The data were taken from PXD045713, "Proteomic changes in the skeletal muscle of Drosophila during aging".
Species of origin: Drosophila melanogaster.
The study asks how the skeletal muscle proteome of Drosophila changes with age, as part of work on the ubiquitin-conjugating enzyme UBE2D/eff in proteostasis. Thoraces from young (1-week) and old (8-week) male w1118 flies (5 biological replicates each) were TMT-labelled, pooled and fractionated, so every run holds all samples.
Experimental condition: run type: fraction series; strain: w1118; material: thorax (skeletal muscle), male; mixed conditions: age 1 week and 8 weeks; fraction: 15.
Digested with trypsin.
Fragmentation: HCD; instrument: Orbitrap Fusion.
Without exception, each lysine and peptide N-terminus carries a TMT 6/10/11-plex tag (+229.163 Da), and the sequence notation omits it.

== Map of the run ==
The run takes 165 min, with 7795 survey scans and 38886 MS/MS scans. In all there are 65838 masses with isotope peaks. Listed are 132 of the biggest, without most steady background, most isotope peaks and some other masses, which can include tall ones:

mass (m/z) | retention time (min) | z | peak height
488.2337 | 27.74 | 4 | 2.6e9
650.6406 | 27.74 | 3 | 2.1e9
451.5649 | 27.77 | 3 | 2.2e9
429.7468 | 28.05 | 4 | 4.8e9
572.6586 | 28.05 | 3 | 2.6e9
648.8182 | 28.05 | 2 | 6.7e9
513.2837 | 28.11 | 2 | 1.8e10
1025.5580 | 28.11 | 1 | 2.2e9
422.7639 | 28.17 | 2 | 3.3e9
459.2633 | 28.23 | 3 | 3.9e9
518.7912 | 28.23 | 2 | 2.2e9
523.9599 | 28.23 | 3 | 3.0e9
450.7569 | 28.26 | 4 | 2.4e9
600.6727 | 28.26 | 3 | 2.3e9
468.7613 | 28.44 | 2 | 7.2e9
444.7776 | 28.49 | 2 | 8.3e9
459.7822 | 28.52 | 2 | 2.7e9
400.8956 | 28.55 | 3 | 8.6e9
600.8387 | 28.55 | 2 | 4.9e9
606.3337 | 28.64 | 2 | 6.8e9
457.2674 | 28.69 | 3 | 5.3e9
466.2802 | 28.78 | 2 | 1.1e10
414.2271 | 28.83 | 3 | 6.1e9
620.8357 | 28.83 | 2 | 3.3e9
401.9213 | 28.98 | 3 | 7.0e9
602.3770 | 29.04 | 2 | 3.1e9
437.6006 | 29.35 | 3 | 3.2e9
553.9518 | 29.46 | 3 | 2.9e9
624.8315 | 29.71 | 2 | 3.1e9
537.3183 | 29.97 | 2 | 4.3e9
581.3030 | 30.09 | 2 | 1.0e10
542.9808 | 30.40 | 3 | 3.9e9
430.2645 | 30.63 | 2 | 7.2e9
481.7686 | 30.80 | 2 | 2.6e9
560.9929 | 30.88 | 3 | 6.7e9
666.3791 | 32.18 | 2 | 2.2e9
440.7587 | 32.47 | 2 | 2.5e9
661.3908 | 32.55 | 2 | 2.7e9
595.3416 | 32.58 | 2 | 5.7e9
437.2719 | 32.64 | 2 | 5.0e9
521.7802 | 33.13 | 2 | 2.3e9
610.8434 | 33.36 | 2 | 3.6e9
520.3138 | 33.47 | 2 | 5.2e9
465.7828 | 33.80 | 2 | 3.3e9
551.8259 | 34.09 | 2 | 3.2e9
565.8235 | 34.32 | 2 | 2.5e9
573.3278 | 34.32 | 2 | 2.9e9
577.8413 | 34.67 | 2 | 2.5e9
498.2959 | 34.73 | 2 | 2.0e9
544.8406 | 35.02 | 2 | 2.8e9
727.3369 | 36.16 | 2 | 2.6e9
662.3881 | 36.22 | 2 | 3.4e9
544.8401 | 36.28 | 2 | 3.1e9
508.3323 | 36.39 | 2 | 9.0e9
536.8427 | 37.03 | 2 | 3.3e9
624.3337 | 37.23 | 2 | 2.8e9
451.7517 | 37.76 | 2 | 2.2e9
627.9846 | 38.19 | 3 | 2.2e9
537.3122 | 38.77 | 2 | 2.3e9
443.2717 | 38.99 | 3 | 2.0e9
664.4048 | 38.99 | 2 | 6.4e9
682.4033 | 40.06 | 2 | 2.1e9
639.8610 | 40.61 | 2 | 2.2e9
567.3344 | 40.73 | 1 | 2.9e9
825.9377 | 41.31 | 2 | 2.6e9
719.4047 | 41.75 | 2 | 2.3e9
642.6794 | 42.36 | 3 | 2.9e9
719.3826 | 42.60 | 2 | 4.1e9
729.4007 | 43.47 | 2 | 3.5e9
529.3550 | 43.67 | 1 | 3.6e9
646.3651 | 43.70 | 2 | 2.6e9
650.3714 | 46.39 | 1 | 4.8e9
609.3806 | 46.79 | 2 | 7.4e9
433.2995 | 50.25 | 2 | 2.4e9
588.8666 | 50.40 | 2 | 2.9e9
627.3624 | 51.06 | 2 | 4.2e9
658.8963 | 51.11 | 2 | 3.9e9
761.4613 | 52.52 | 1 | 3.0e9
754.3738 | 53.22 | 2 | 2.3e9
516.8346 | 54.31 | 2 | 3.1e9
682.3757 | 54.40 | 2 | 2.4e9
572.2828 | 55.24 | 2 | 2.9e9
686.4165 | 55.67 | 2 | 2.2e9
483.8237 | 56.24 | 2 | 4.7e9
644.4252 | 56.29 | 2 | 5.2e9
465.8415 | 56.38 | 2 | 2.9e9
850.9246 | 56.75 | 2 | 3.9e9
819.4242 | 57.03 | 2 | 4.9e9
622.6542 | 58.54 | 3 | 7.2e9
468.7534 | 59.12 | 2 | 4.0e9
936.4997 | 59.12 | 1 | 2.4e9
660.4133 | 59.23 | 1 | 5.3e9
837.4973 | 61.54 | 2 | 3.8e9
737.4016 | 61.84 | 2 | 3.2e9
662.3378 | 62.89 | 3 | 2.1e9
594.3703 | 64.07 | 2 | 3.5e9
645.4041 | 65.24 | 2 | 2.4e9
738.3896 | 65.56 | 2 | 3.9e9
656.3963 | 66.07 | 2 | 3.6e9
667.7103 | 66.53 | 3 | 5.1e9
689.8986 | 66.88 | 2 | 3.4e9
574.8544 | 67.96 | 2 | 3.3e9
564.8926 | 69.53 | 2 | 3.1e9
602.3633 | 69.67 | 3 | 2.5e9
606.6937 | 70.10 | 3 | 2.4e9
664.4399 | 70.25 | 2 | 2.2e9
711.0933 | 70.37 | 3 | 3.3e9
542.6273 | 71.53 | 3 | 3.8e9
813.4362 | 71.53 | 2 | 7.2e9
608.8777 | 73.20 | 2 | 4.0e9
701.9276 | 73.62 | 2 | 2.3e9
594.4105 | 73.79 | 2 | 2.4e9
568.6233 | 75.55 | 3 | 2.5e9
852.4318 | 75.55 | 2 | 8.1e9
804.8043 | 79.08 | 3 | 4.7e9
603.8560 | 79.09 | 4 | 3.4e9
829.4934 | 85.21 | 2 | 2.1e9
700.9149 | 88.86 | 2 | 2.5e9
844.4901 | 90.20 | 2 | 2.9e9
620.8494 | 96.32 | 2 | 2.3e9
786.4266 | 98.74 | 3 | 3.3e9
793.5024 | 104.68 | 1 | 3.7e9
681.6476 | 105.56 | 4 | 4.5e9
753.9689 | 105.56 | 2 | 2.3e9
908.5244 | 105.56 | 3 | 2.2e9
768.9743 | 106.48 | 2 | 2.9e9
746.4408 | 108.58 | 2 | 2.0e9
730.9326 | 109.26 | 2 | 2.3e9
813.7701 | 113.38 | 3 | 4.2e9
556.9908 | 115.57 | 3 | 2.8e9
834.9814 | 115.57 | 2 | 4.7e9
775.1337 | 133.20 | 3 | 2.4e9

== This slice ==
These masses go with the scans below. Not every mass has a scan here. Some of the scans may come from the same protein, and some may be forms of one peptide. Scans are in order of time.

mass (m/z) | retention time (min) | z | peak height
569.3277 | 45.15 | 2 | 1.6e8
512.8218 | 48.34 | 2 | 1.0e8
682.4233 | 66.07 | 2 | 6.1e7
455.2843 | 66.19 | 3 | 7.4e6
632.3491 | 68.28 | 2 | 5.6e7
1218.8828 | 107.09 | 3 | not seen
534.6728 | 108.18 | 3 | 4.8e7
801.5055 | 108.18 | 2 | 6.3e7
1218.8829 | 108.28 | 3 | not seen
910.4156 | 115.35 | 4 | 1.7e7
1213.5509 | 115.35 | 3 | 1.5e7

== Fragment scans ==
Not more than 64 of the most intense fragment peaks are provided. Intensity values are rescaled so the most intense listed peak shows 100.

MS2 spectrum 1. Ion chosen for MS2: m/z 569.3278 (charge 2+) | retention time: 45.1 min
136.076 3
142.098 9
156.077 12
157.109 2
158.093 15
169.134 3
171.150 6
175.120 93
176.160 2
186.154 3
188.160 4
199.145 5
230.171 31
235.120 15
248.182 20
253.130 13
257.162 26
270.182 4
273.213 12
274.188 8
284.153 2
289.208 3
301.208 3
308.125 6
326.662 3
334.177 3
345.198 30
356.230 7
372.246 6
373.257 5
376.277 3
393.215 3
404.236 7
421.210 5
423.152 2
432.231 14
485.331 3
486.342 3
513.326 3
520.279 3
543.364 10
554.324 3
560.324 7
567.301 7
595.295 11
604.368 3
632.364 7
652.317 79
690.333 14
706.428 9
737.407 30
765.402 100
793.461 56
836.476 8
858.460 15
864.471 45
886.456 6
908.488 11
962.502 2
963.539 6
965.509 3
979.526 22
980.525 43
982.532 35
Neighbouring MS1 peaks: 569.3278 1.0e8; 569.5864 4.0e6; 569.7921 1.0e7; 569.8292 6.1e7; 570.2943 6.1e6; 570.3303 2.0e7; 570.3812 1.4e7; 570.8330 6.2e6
Candidate: DSYGLVVR, probability 0.99
Protein: Blistery, isoform A (by, Q9VHC3)
Fragment matches: 136.08 (Y immonium), 157.11 (y1-18), 158.09 (y1-17), 171.15 (internal VV-28), 175.12 (y1), 199.15 (internal VV), 230.17 (whole tag), 257.16 (y2-17), 270.18 (internal GLV), 274.19 (y2), 308.13 (internal SYG), 334.18 (internal YGL), 345.20 (b1), 356.23 (y3-17), 373.26 (y3), 404.24 (a2), 421.21 (internal SYGL), 432.23 (b2), 486.34 (y4), 543.36 (y5), 560.32 (parent-18^2), 567.30 (a3), 595.30 (b3), 652.32 (b4), 706.43 (y6), 737.41 (a5), 765.40 (b5), 793.46 (y7), 836.48 (a6), 864.47 (b6), 963.54 (b7)

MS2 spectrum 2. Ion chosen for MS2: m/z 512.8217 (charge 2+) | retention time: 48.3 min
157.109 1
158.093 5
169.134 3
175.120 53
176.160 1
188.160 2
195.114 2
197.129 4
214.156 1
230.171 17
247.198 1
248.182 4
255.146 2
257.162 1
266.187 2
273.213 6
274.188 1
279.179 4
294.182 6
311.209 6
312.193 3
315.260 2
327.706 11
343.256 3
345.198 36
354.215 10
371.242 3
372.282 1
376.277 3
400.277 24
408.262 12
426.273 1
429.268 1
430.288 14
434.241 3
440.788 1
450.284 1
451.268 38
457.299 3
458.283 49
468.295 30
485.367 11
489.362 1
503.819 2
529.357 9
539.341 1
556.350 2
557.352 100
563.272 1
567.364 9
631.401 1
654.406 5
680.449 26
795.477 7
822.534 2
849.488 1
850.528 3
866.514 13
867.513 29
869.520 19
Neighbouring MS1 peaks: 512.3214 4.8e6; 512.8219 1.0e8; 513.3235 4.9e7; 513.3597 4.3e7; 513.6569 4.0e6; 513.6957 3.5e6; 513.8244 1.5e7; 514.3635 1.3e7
Candidate: DIVPPVR, probability 0.99
Protein: Blistery, isoform A (by, Q9VHC3)
Fragment matches: 157.11 (y1-18), 158.09 (y1-17), 169.13 (internal VP-28), 175.12 (y1), 195.11 (internal PP), 197.13 (internal VP), 230.17 (whole tag), 257.16 (y2-17), 274.19 (y2), 294.18 (internal VPP), 345.20 (b1), 354.22 (y3-17), 371.24 (y3), 430.29 (a2), 450.28 (y4-18), 451.27 (y4-17), 458.28 (b2), 468.30 (y4), 503.82 (parent-18^2), 529.36 (a3), 539.34 (b3-18), 557.35 (b3), 567.36 (y5), 654.41 (b4), 680.45 (y6), 822.53 (a6), 850.53 (b6)

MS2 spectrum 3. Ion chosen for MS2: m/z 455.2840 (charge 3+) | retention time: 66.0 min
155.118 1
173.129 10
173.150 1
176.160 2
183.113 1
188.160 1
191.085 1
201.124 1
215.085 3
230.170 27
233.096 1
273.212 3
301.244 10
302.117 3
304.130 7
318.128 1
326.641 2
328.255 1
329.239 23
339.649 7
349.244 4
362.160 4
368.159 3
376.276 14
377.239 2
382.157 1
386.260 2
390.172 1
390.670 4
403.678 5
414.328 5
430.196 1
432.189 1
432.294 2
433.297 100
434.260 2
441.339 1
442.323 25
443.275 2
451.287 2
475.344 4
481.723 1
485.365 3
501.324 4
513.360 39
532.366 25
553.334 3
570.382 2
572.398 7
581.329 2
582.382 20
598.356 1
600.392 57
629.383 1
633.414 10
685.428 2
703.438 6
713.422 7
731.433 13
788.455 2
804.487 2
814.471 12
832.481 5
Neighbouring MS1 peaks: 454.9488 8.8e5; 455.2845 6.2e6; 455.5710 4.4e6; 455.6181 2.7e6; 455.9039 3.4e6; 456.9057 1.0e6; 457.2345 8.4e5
Candidate: VIASMTVGK, probability 0.99
Protein: AP complex subunit beta (AP-1-2beta, Q24253)
Fragment matches: 173.13 (internal TV-28), 183.11 (internal TV-18), 201.12 (internal TV), 215.09 (internal MT-18), 230.17 (whole tag), 233.10 (internal MT), 301.24 (a1), 329.24 (b1), 376.28 (y1), 414.33 (a2), 433.30 (y2), 442.32 (b2), 485.37 (a3), 513.36 (b3), 532.37 (y3), 572.40 (a4), 582.38 (b4-18), 600.39 (b4), 633.41 (y4), 703.44 (a5), 713.42 (b5-18), 731.43 (b5), 804.49 (a6), 814.47 (b6-18), 832.48 (b6)

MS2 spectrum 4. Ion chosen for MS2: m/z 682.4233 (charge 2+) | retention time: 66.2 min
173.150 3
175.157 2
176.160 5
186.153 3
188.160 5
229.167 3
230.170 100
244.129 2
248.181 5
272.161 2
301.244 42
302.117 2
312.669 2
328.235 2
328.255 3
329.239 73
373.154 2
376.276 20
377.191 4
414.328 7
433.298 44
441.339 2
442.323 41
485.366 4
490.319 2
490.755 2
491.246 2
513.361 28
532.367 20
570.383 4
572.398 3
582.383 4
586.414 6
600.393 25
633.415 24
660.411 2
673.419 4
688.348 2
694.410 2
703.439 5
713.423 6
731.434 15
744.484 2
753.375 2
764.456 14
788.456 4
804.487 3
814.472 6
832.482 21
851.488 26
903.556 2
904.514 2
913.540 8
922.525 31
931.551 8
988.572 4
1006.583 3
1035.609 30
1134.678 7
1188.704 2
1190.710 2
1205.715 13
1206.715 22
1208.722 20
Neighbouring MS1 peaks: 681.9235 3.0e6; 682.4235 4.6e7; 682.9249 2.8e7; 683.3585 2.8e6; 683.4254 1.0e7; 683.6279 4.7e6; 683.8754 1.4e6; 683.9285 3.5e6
The same neutral mass as scan 3, at another charge and at about the same time. The peaks in common include scan 3's b3, b4, b5, b6, y1, y2, y3 and y4.
Candidate: VIASMTVGK, probability 0.99
Protein: AP complex subunit beta (AP-1-2beta, Q24253)
Fragment matches: 230.17 (whole tag), 272.16 (internal IAS), 301.24 (a1), 329.24 (b1), 376.28 (y1), 414.33 (a2), 433.30 (y2), 442.32 (b2), 485.37 (a3), 513.36 (b3), 532.37 (y3), 572.40 (a4), 582.38 (b4-18), 600.39 (b4), 633.42 (y4), 673.42 (parent-18^2), 703.44 (a5), 713.42 (b5-18), 731.43 (b5), 764.46 (y5), 804.49 (a6), 814.47 (b6-18), 832.48 (b6), 851.49 (y6), 903.56 (a7), 904.51 (y7-18), 913.54 (b7-18), 922.53 (y7), 931.55 (b7), 988.57 (b8), 1035.61 (y8)

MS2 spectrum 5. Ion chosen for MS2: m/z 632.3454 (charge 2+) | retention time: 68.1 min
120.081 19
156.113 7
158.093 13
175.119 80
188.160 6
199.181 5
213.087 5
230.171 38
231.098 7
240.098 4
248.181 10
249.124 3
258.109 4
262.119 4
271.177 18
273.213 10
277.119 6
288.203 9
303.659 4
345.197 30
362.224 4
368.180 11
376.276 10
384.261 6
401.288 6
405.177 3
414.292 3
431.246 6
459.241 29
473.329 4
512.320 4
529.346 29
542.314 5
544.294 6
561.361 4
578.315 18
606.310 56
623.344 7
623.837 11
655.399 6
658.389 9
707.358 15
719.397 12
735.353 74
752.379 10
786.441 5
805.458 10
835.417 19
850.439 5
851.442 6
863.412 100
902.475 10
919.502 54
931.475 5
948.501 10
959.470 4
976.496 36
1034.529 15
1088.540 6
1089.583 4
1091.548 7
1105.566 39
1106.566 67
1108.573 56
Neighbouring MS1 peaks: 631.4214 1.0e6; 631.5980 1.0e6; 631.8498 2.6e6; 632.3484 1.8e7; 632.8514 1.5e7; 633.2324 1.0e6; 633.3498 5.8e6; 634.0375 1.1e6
Candidate: DNFEQLLR, probability 0.90
Protein: Blistery, isoform A (by, Q9VHC3)
Fragment matches: 120.08 (F immonium), 158.09 (y1-17), 175.12 (y1), 230.17 (whole tag), 240.10 (internal EQ-18), 249.12 (internal FE-28), 258.11 (internal EQ), 262.12 (internal NF), 271.18 (y2-17), 277.12 (internal FE), 288.20 (y2), 345.20 (b1), 384.26 (y3-17), 401.29 (y3), 405.18 (internal FEQ), 431.25 (a2), 459.24 (b2), 512.32 (y4-17), 529.35 (y4), 578.32 (a3), 606.31 (b3), 623.34 (parent-18^2), 623.84 (parent-17^2), 658.39 (y5), 707.36 (a4), 735.35 (b4), 805.46 (y6), 835.42 (a5), 863.41 (b5), 902.48 (y7-17), 919.50 (y7), 948.50 (a6), 959.47 (b6-17), 976.50 (b6), 1089.58 (b7)

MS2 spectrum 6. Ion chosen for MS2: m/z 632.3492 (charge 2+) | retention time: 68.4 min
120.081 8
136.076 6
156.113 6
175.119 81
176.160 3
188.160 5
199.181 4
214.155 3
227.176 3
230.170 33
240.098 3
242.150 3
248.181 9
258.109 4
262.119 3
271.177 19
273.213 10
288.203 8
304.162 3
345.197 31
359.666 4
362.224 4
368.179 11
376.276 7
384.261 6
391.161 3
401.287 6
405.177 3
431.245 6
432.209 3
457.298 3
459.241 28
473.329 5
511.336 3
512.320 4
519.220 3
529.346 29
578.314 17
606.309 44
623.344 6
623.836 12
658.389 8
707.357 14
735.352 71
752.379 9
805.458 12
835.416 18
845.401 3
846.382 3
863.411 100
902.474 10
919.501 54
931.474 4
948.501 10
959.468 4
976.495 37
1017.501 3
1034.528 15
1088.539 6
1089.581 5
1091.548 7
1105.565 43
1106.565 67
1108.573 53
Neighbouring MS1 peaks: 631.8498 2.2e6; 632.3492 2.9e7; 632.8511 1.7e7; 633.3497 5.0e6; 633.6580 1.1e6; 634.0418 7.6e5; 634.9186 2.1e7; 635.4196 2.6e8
The same precursor as scan 5 and at about the same time. The peaks in common include scan 5's b7, y1, y2, y3, y4, y5, y6 and y7.
Candidate: DNFEQLLR, probability 0.99
Protein: Blistery, isoform A (by, Q9VHC3)
Fragment matches: 120.08 (F immonium), 175.12 (y1), 199.18 (internal LL-28), 214.16 (internal QL-28), 227.18 (internal LL), 230.17 (whole tag), 240.10 (internal EQ-18), 242.15 (internal QL), 258.11 (internal EQ), 262.12 (internal NF), 271.18 (y2-17), 288.20 (y2), 345.20 (b1), 384.26 (y3-17), 391.16 (internal NFE), 401.29 (y3), 405.18 (internal FEQ), 431.25 (a2), 459.24 (b2), 511.34 (y4-18), 512.32 (y4-17), 519.22 (internal NFEQ), 529.35 (y4), 578.31 (a3), 606.31 (b3), 623.34 (parent-18^2), 623.84 (parent-17^2), 658.39 (y5), 707.36 (a4), 735.35 (b4), 805.46 (y6), 835.42 (a5), 845.40 (b5-18), 846.38 (b5-17), 863.41 (b5), 902.47 (y7-17), 919.50 (y7), 948.50 (a6), 959.47 (b6-17), 976.50 (b6), 1089.58 (b7)

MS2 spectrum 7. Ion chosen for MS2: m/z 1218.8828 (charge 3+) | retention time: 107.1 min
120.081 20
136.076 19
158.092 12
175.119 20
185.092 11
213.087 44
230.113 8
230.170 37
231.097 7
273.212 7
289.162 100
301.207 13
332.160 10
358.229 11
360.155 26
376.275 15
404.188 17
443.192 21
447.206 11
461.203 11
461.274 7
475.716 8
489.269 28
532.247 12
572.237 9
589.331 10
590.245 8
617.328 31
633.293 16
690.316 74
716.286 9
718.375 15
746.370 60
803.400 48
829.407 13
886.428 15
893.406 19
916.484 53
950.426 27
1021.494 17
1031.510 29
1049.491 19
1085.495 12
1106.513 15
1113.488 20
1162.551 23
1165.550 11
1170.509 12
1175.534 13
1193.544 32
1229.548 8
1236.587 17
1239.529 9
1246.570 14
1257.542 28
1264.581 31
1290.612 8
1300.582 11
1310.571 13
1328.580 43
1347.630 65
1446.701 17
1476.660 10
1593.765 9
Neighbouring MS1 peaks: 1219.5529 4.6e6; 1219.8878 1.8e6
Candidate: AGMQEM[+15.9949]GYGSAPDFTEGSFVGQMDILGTQDGGR, probability 0.99
Protein: GH11762p (Dmel\CG9512, Q9VY05)
Fragment matches: 120.08 (F immonium), 136.08 (Y immonium), 158.09 (y1-17), 175.12 (y1), 185.09 (internal PD-28), 213.09 (internal PD), 230.11 (internal TQ), 230.17 (whole tag), 231.10 (internal TE), 273.21 (a1), 289.16 (y3), 301.21 (b1), 358.23 (b2), 360.16 (internal PDF), 404.19 (y4), 461.20 (internal PDFT), 461.27 (a3), 489.27 (b3), 532.25 (y5), 589.33 (a4), 590.25 (internal PDFTE), 617.33 (b4), 633.29 (y6), 690.32 (y7), 718.38 (a5), 746.37 (b5), 803.40 (y8), 829.41 (b6-64), 886.43 (b7-64), 893.41 (b6), 916.48 (y9), 950.43 (b7), 1031.51 (y10), 1049.49 (b8-64), 1085.50 (a8), 1106.51 (b9-64), 1113.49 (b8), 1162.55 (y11), 1170.51 (b9), 1193.54 (b10-64), 1229.55 (a10), 1239.53 (b10-18), 1257.54 (b10), 1264.58 (b11-64), 1290.61 (y12), 1300.58 (a11), 1310.57 (b11-18), 1328.58 (b11), 1347.63 (y13), 1446.70 (y14), 1476.66 (b13-64), 1593.77 (y15)

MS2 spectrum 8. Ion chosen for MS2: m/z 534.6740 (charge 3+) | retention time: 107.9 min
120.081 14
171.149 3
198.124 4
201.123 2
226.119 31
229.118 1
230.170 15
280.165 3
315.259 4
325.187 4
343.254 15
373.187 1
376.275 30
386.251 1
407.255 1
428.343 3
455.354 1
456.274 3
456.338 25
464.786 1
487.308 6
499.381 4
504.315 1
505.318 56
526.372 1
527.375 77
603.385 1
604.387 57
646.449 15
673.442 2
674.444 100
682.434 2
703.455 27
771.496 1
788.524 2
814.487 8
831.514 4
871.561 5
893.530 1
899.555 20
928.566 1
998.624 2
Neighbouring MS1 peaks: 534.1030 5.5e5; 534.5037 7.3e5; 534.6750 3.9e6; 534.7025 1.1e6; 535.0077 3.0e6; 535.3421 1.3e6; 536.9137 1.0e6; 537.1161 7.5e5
Candidate: LIAFPQVVEK, probability 0.99
Protein: ATPase ASNA1 homolog (CG1598, Q7JWD3)
Fragment matches: 120.08 (F immonium), 198.12 (internal PQ-28), 201.12 (internal VE-28), 226.12 (internal PQ), 229.12 (internal VE), 230.17 (whole tag), 315.26 (a1), 325.19 (internal PQV), 343.25 (b1), 373.19 (internal FPQ), 376.28 (y1), 407.26 (y5-18^2), 428.34 (a2), 456.27 (y6-17^2), 456.34 (b2), 464.79 (y6^2), 487.31 (y2-18), 499.38 (a3), 505.32 (y2), 527.38 (b3), 604.39 (y3), 646.45 (a4), 674.44 (b4), 703.46 (y4), 771.50 (b5), 814.49 (y5-17), 831.51 (y5), 871.56 (a6), 899.56 (b6), 928.57 (y6), 998.62 (b7)

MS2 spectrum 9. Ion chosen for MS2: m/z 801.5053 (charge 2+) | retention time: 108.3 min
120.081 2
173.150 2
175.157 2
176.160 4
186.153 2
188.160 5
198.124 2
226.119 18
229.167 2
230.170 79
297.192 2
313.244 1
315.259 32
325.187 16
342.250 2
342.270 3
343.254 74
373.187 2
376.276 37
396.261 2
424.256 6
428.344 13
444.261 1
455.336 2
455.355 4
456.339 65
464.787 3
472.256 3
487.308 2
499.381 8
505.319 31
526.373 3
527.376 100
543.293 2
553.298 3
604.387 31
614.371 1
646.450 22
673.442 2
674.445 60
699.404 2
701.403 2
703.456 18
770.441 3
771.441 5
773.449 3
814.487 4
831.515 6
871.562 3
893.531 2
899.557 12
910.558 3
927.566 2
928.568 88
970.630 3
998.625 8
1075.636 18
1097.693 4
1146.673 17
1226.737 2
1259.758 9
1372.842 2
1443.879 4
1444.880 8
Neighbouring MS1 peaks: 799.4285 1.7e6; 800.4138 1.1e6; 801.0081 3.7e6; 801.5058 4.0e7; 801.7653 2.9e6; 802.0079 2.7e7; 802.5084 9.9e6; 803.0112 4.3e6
The same neutral mass as scan 8, in a different charge state and at about the same time. Recurring here: that scan's b7, y1, y2, y3, y4, y5, y6 and y6^2.
Candidate: LIAFPQVVEK, probability 0.99
Protein: ATPase ASNA1 homolog (CG1598, Q7JWD3)
Fragment matches: 120.08 (F immonium), 198.12 (internal PQ-28), 226.12 (internal PQ), 230.17 (whole tag), 315.26 (a1), 325.19 (internal PQV), 343.25 (b1), 373.19 (internal FPQ), 376.28 (y1), 424.26 (internal PQVV), 428.34 (a2), 456.34 (b2), 464.79 (y6^2), 472.26 (internal FPQV), 487.31 (y2-18), 499.38 (a3), 505.32 (y2), 527.38 (b3), 553.30 (internal PQVVE), 604.39 (y3), 646.45 (a4), 674.45 (b4), 703.46 (y4), 814.49 (y5-17), 831.52 (y5), 871.56 (a6), 899.56 (b6), 910.56 (y6-18), 928.57 (y6), 970.63 (a7), 998.63 (b7), 1075.64 (y7), 1097.69 (b8), 1146.67 (y8), 1226.74 (b9), 1259.76 (y9)

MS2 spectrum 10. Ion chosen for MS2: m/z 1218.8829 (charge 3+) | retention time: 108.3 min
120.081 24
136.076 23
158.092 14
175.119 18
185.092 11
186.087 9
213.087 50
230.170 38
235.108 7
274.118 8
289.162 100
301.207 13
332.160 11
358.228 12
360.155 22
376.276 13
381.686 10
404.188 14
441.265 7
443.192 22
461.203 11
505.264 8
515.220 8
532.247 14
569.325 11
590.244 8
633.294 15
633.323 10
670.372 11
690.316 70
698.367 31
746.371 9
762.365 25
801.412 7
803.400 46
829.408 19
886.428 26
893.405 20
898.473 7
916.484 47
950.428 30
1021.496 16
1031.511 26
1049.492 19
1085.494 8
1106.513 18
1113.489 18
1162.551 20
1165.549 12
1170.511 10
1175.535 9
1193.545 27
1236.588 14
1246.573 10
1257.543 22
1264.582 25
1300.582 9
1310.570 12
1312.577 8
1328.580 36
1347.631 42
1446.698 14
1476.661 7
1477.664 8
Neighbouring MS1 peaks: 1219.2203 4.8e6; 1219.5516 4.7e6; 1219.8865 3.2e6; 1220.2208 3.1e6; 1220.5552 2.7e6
The same precursor as scan 7. A modification may sit on another residue here, which would move the fragments between the two sites. Shared peaks include scan 7's y6, y7, y8, y9, y10, y11, y13 and y14.
Candidate: AGM[+15.9949]QEMGYGSAPDFTEGSFVGQMDILGTQDGGR, probability 0.99
Protein: GH11762p (Dmel\CG9512, Q9VY05)
Fragment matches: 120.08 (F immonium), 136.08 (Y immonium), 158.09 (y1-17), 175.12 (y1), 185.09 (internal PD-28), 186.09 (internal GQ), 213.09 (internal PD), 230.17 (whole tag), 235.11 (internal SF), 289.16 (y3), 301.21 (b1), 358.23 (b2), 360.16 (internal PDF), 404.19 (y4), 441.27 (b3-64), 461.20 (internal PDFT), 505.26 (b3), 515.22 (y5-17), 532.25 (y5), 569.33 (b4-64), 590.24 (internal PDFTE), 633.29 (y6), 633.32 (b4), 690.32 (y7), 698.37 (b5-64), 762.37 (b5), 803.40 (y8), 829.41 (b6-64), 886.43 (b7-64), 893.41 (b6), 898.47 (y9-18), 916.48 (y9), 950.43 (b7), 1031.51 (y10), 1049.49 (b8-64), 1085.49 (a8), 1106.51 (b9-64), 1113.49 (b8), 1162.55 (y11), 1170.51 (b9), 1193.55 (b10-64), 1257.54 (b10), 1264.58 (b11-64), 1300.58 (a11), 1310.57 (b11-18), 1328.58 (b11), 1347.63 (y13), 1446.70 (y14), 1476.66 (b13-64), 1477.66 (b13-64 isotope)

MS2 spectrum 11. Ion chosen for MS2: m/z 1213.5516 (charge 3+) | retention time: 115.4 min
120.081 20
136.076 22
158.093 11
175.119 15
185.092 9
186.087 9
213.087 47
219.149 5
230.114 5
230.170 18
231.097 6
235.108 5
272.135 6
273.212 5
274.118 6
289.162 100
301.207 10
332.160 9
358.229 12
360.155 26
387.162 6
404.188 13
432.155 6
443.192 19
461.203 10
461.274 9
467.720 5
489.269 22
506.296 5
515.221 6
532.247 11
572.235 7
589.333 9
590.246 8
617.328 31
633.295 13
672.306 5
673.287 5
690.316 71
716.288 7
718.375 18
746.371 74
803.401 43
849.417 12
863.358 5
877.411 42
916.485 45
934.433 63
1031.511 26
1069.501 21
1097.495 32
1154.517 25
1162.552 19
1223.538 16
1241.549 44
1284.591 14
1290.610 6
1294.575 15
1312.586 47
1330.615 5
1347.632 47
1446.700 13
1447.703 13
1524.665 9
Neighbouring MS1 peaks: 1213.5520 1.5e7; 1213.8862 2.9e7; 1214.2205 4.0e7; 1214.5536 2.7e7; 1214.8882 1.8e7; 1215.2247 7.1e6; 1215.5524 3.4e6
Relative to scan 7, this peptide measures about 15.99 Da lighter. Shared peaks include that scan's y7, y8, y9, y10, y11, y12, y13 and y14. Moved by the same mass: scan 7's b6 to 877.41, b7 to 934.43, b8 to 1097.50, b9 to 1154.52, b10 to 1241.55.
Candidate: AGMQEMGYGSAPDFTEGSFVGQMDILGTQDGGR, probability 0.99
Protein: GH11762p (Dmel\CG9512, Q9VY05)
Fragment matches: 120.08 (F immonium), 136.08 (Y immonium), 158.09 (y1-17), 175.12 (y1), 185.09 (internal PD-28), 186.09 (internal GQ), 213.09 (internal PD), 230.11 (internal TQ), 230.17 (whole tag), 231.10 (internal TE), 235.11 (internal SF), 272.14 (y3-17), 273.21 (a1), 289.16 (y3), 301.21 (b1), 358.23 (b2), 360.16 (internal PDF), 387.16 (y4-17), 404.19 (y4), 432.16 (internal GQMD), 461.20 (internal PDFT), 461.27 (a3), 489.27 (b3), 515.22 (y5-17), 532.25 (y5), 589.33 (a4), 590.25 (internal PDFTE), 617.33 (b4), 633.30 (y6), 672.31 (y7-18), 673.29 (y7-17), 690.32 (y7), 718.38 (a5), 746.37 (b5), 803.40 (y8), 849.42 (a6), 877.41 (b6), 916.49 (y9), 934.43 (b7), 1031.51 (y10), 1069.50 (a8), 1097.50 (b8), 1154.52 (b9), 1162.55 (y11), 1223.54 (b10-18), 1241.55 (b10), 1284.59 (a11), 1290.61 (y12), 1294.58 (b11-18), 1312.59 (b11), 1330.62 (y13-17), 1347.63 (y13), 1446.70 (y14), 1447.70 (y14 isotope), 1524.67 (b13)

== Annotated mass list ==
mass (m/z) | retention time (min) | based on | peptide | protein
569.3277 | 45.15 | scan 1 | DSYGLVVR | Blistery, isoform A (Q9VHC3)
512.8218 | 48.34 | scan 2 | DIVPPVR | Blistery, isoform A (Q9VHC3)
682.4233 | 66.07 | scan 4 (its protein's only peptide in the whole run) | VIASMTVGK | AP-1-2beta (rests on one peptide)
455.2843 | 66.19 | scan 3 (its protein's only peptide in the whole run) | VIASMTVGK | AP-1-2beta (rests on one peptide)
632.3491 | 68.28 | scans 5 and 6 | DNFEQLLR | Blistery, isoform A (Q9VHC3)
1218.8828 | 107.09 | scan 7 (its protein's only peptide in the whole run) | AGMQEM[+15.9949]GYGSAPDFTEGSFVGQMDILGTQDGGR | GH11762p (Q9VY05) (rests on one peptide)
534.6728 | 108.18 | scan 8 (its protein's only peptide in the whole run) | LIAFPQVVEK | CG1598 (rests on one peptide)
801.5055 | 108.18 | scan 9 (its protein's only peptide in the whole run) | LIAFPQVVEK | CG1598 (rests on one peptide)
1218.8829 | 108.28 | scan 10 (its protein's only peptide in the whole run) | AGM[+15.9949]QEMGYGSAPDFTEGSFVGQMDILGTQDGGR | GH11762p (Q9VY05) (rests on one peptide)
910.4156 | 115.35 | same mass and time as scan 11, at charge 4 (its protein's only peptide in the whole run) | AGMQEMGYGSAPDFTEGSFVGQMDILGTQDGGR | GH11762p (Q9VY05) (rests on one peptide)
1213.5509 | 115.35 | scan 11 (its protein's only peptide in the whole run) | AGMQEMGYGSAPDFTEGSFVGQMDILGTQDGGR | GH11762p (Q9VY05) (rests on one peptide)

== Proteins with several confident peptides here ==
- Scans 1, 2, 5 and 6: 3 peptides of Blistery, isoform A (by, Q9VHC3). These scans cover residues 174-181, 490-497 and 559-565 of its 720 residues.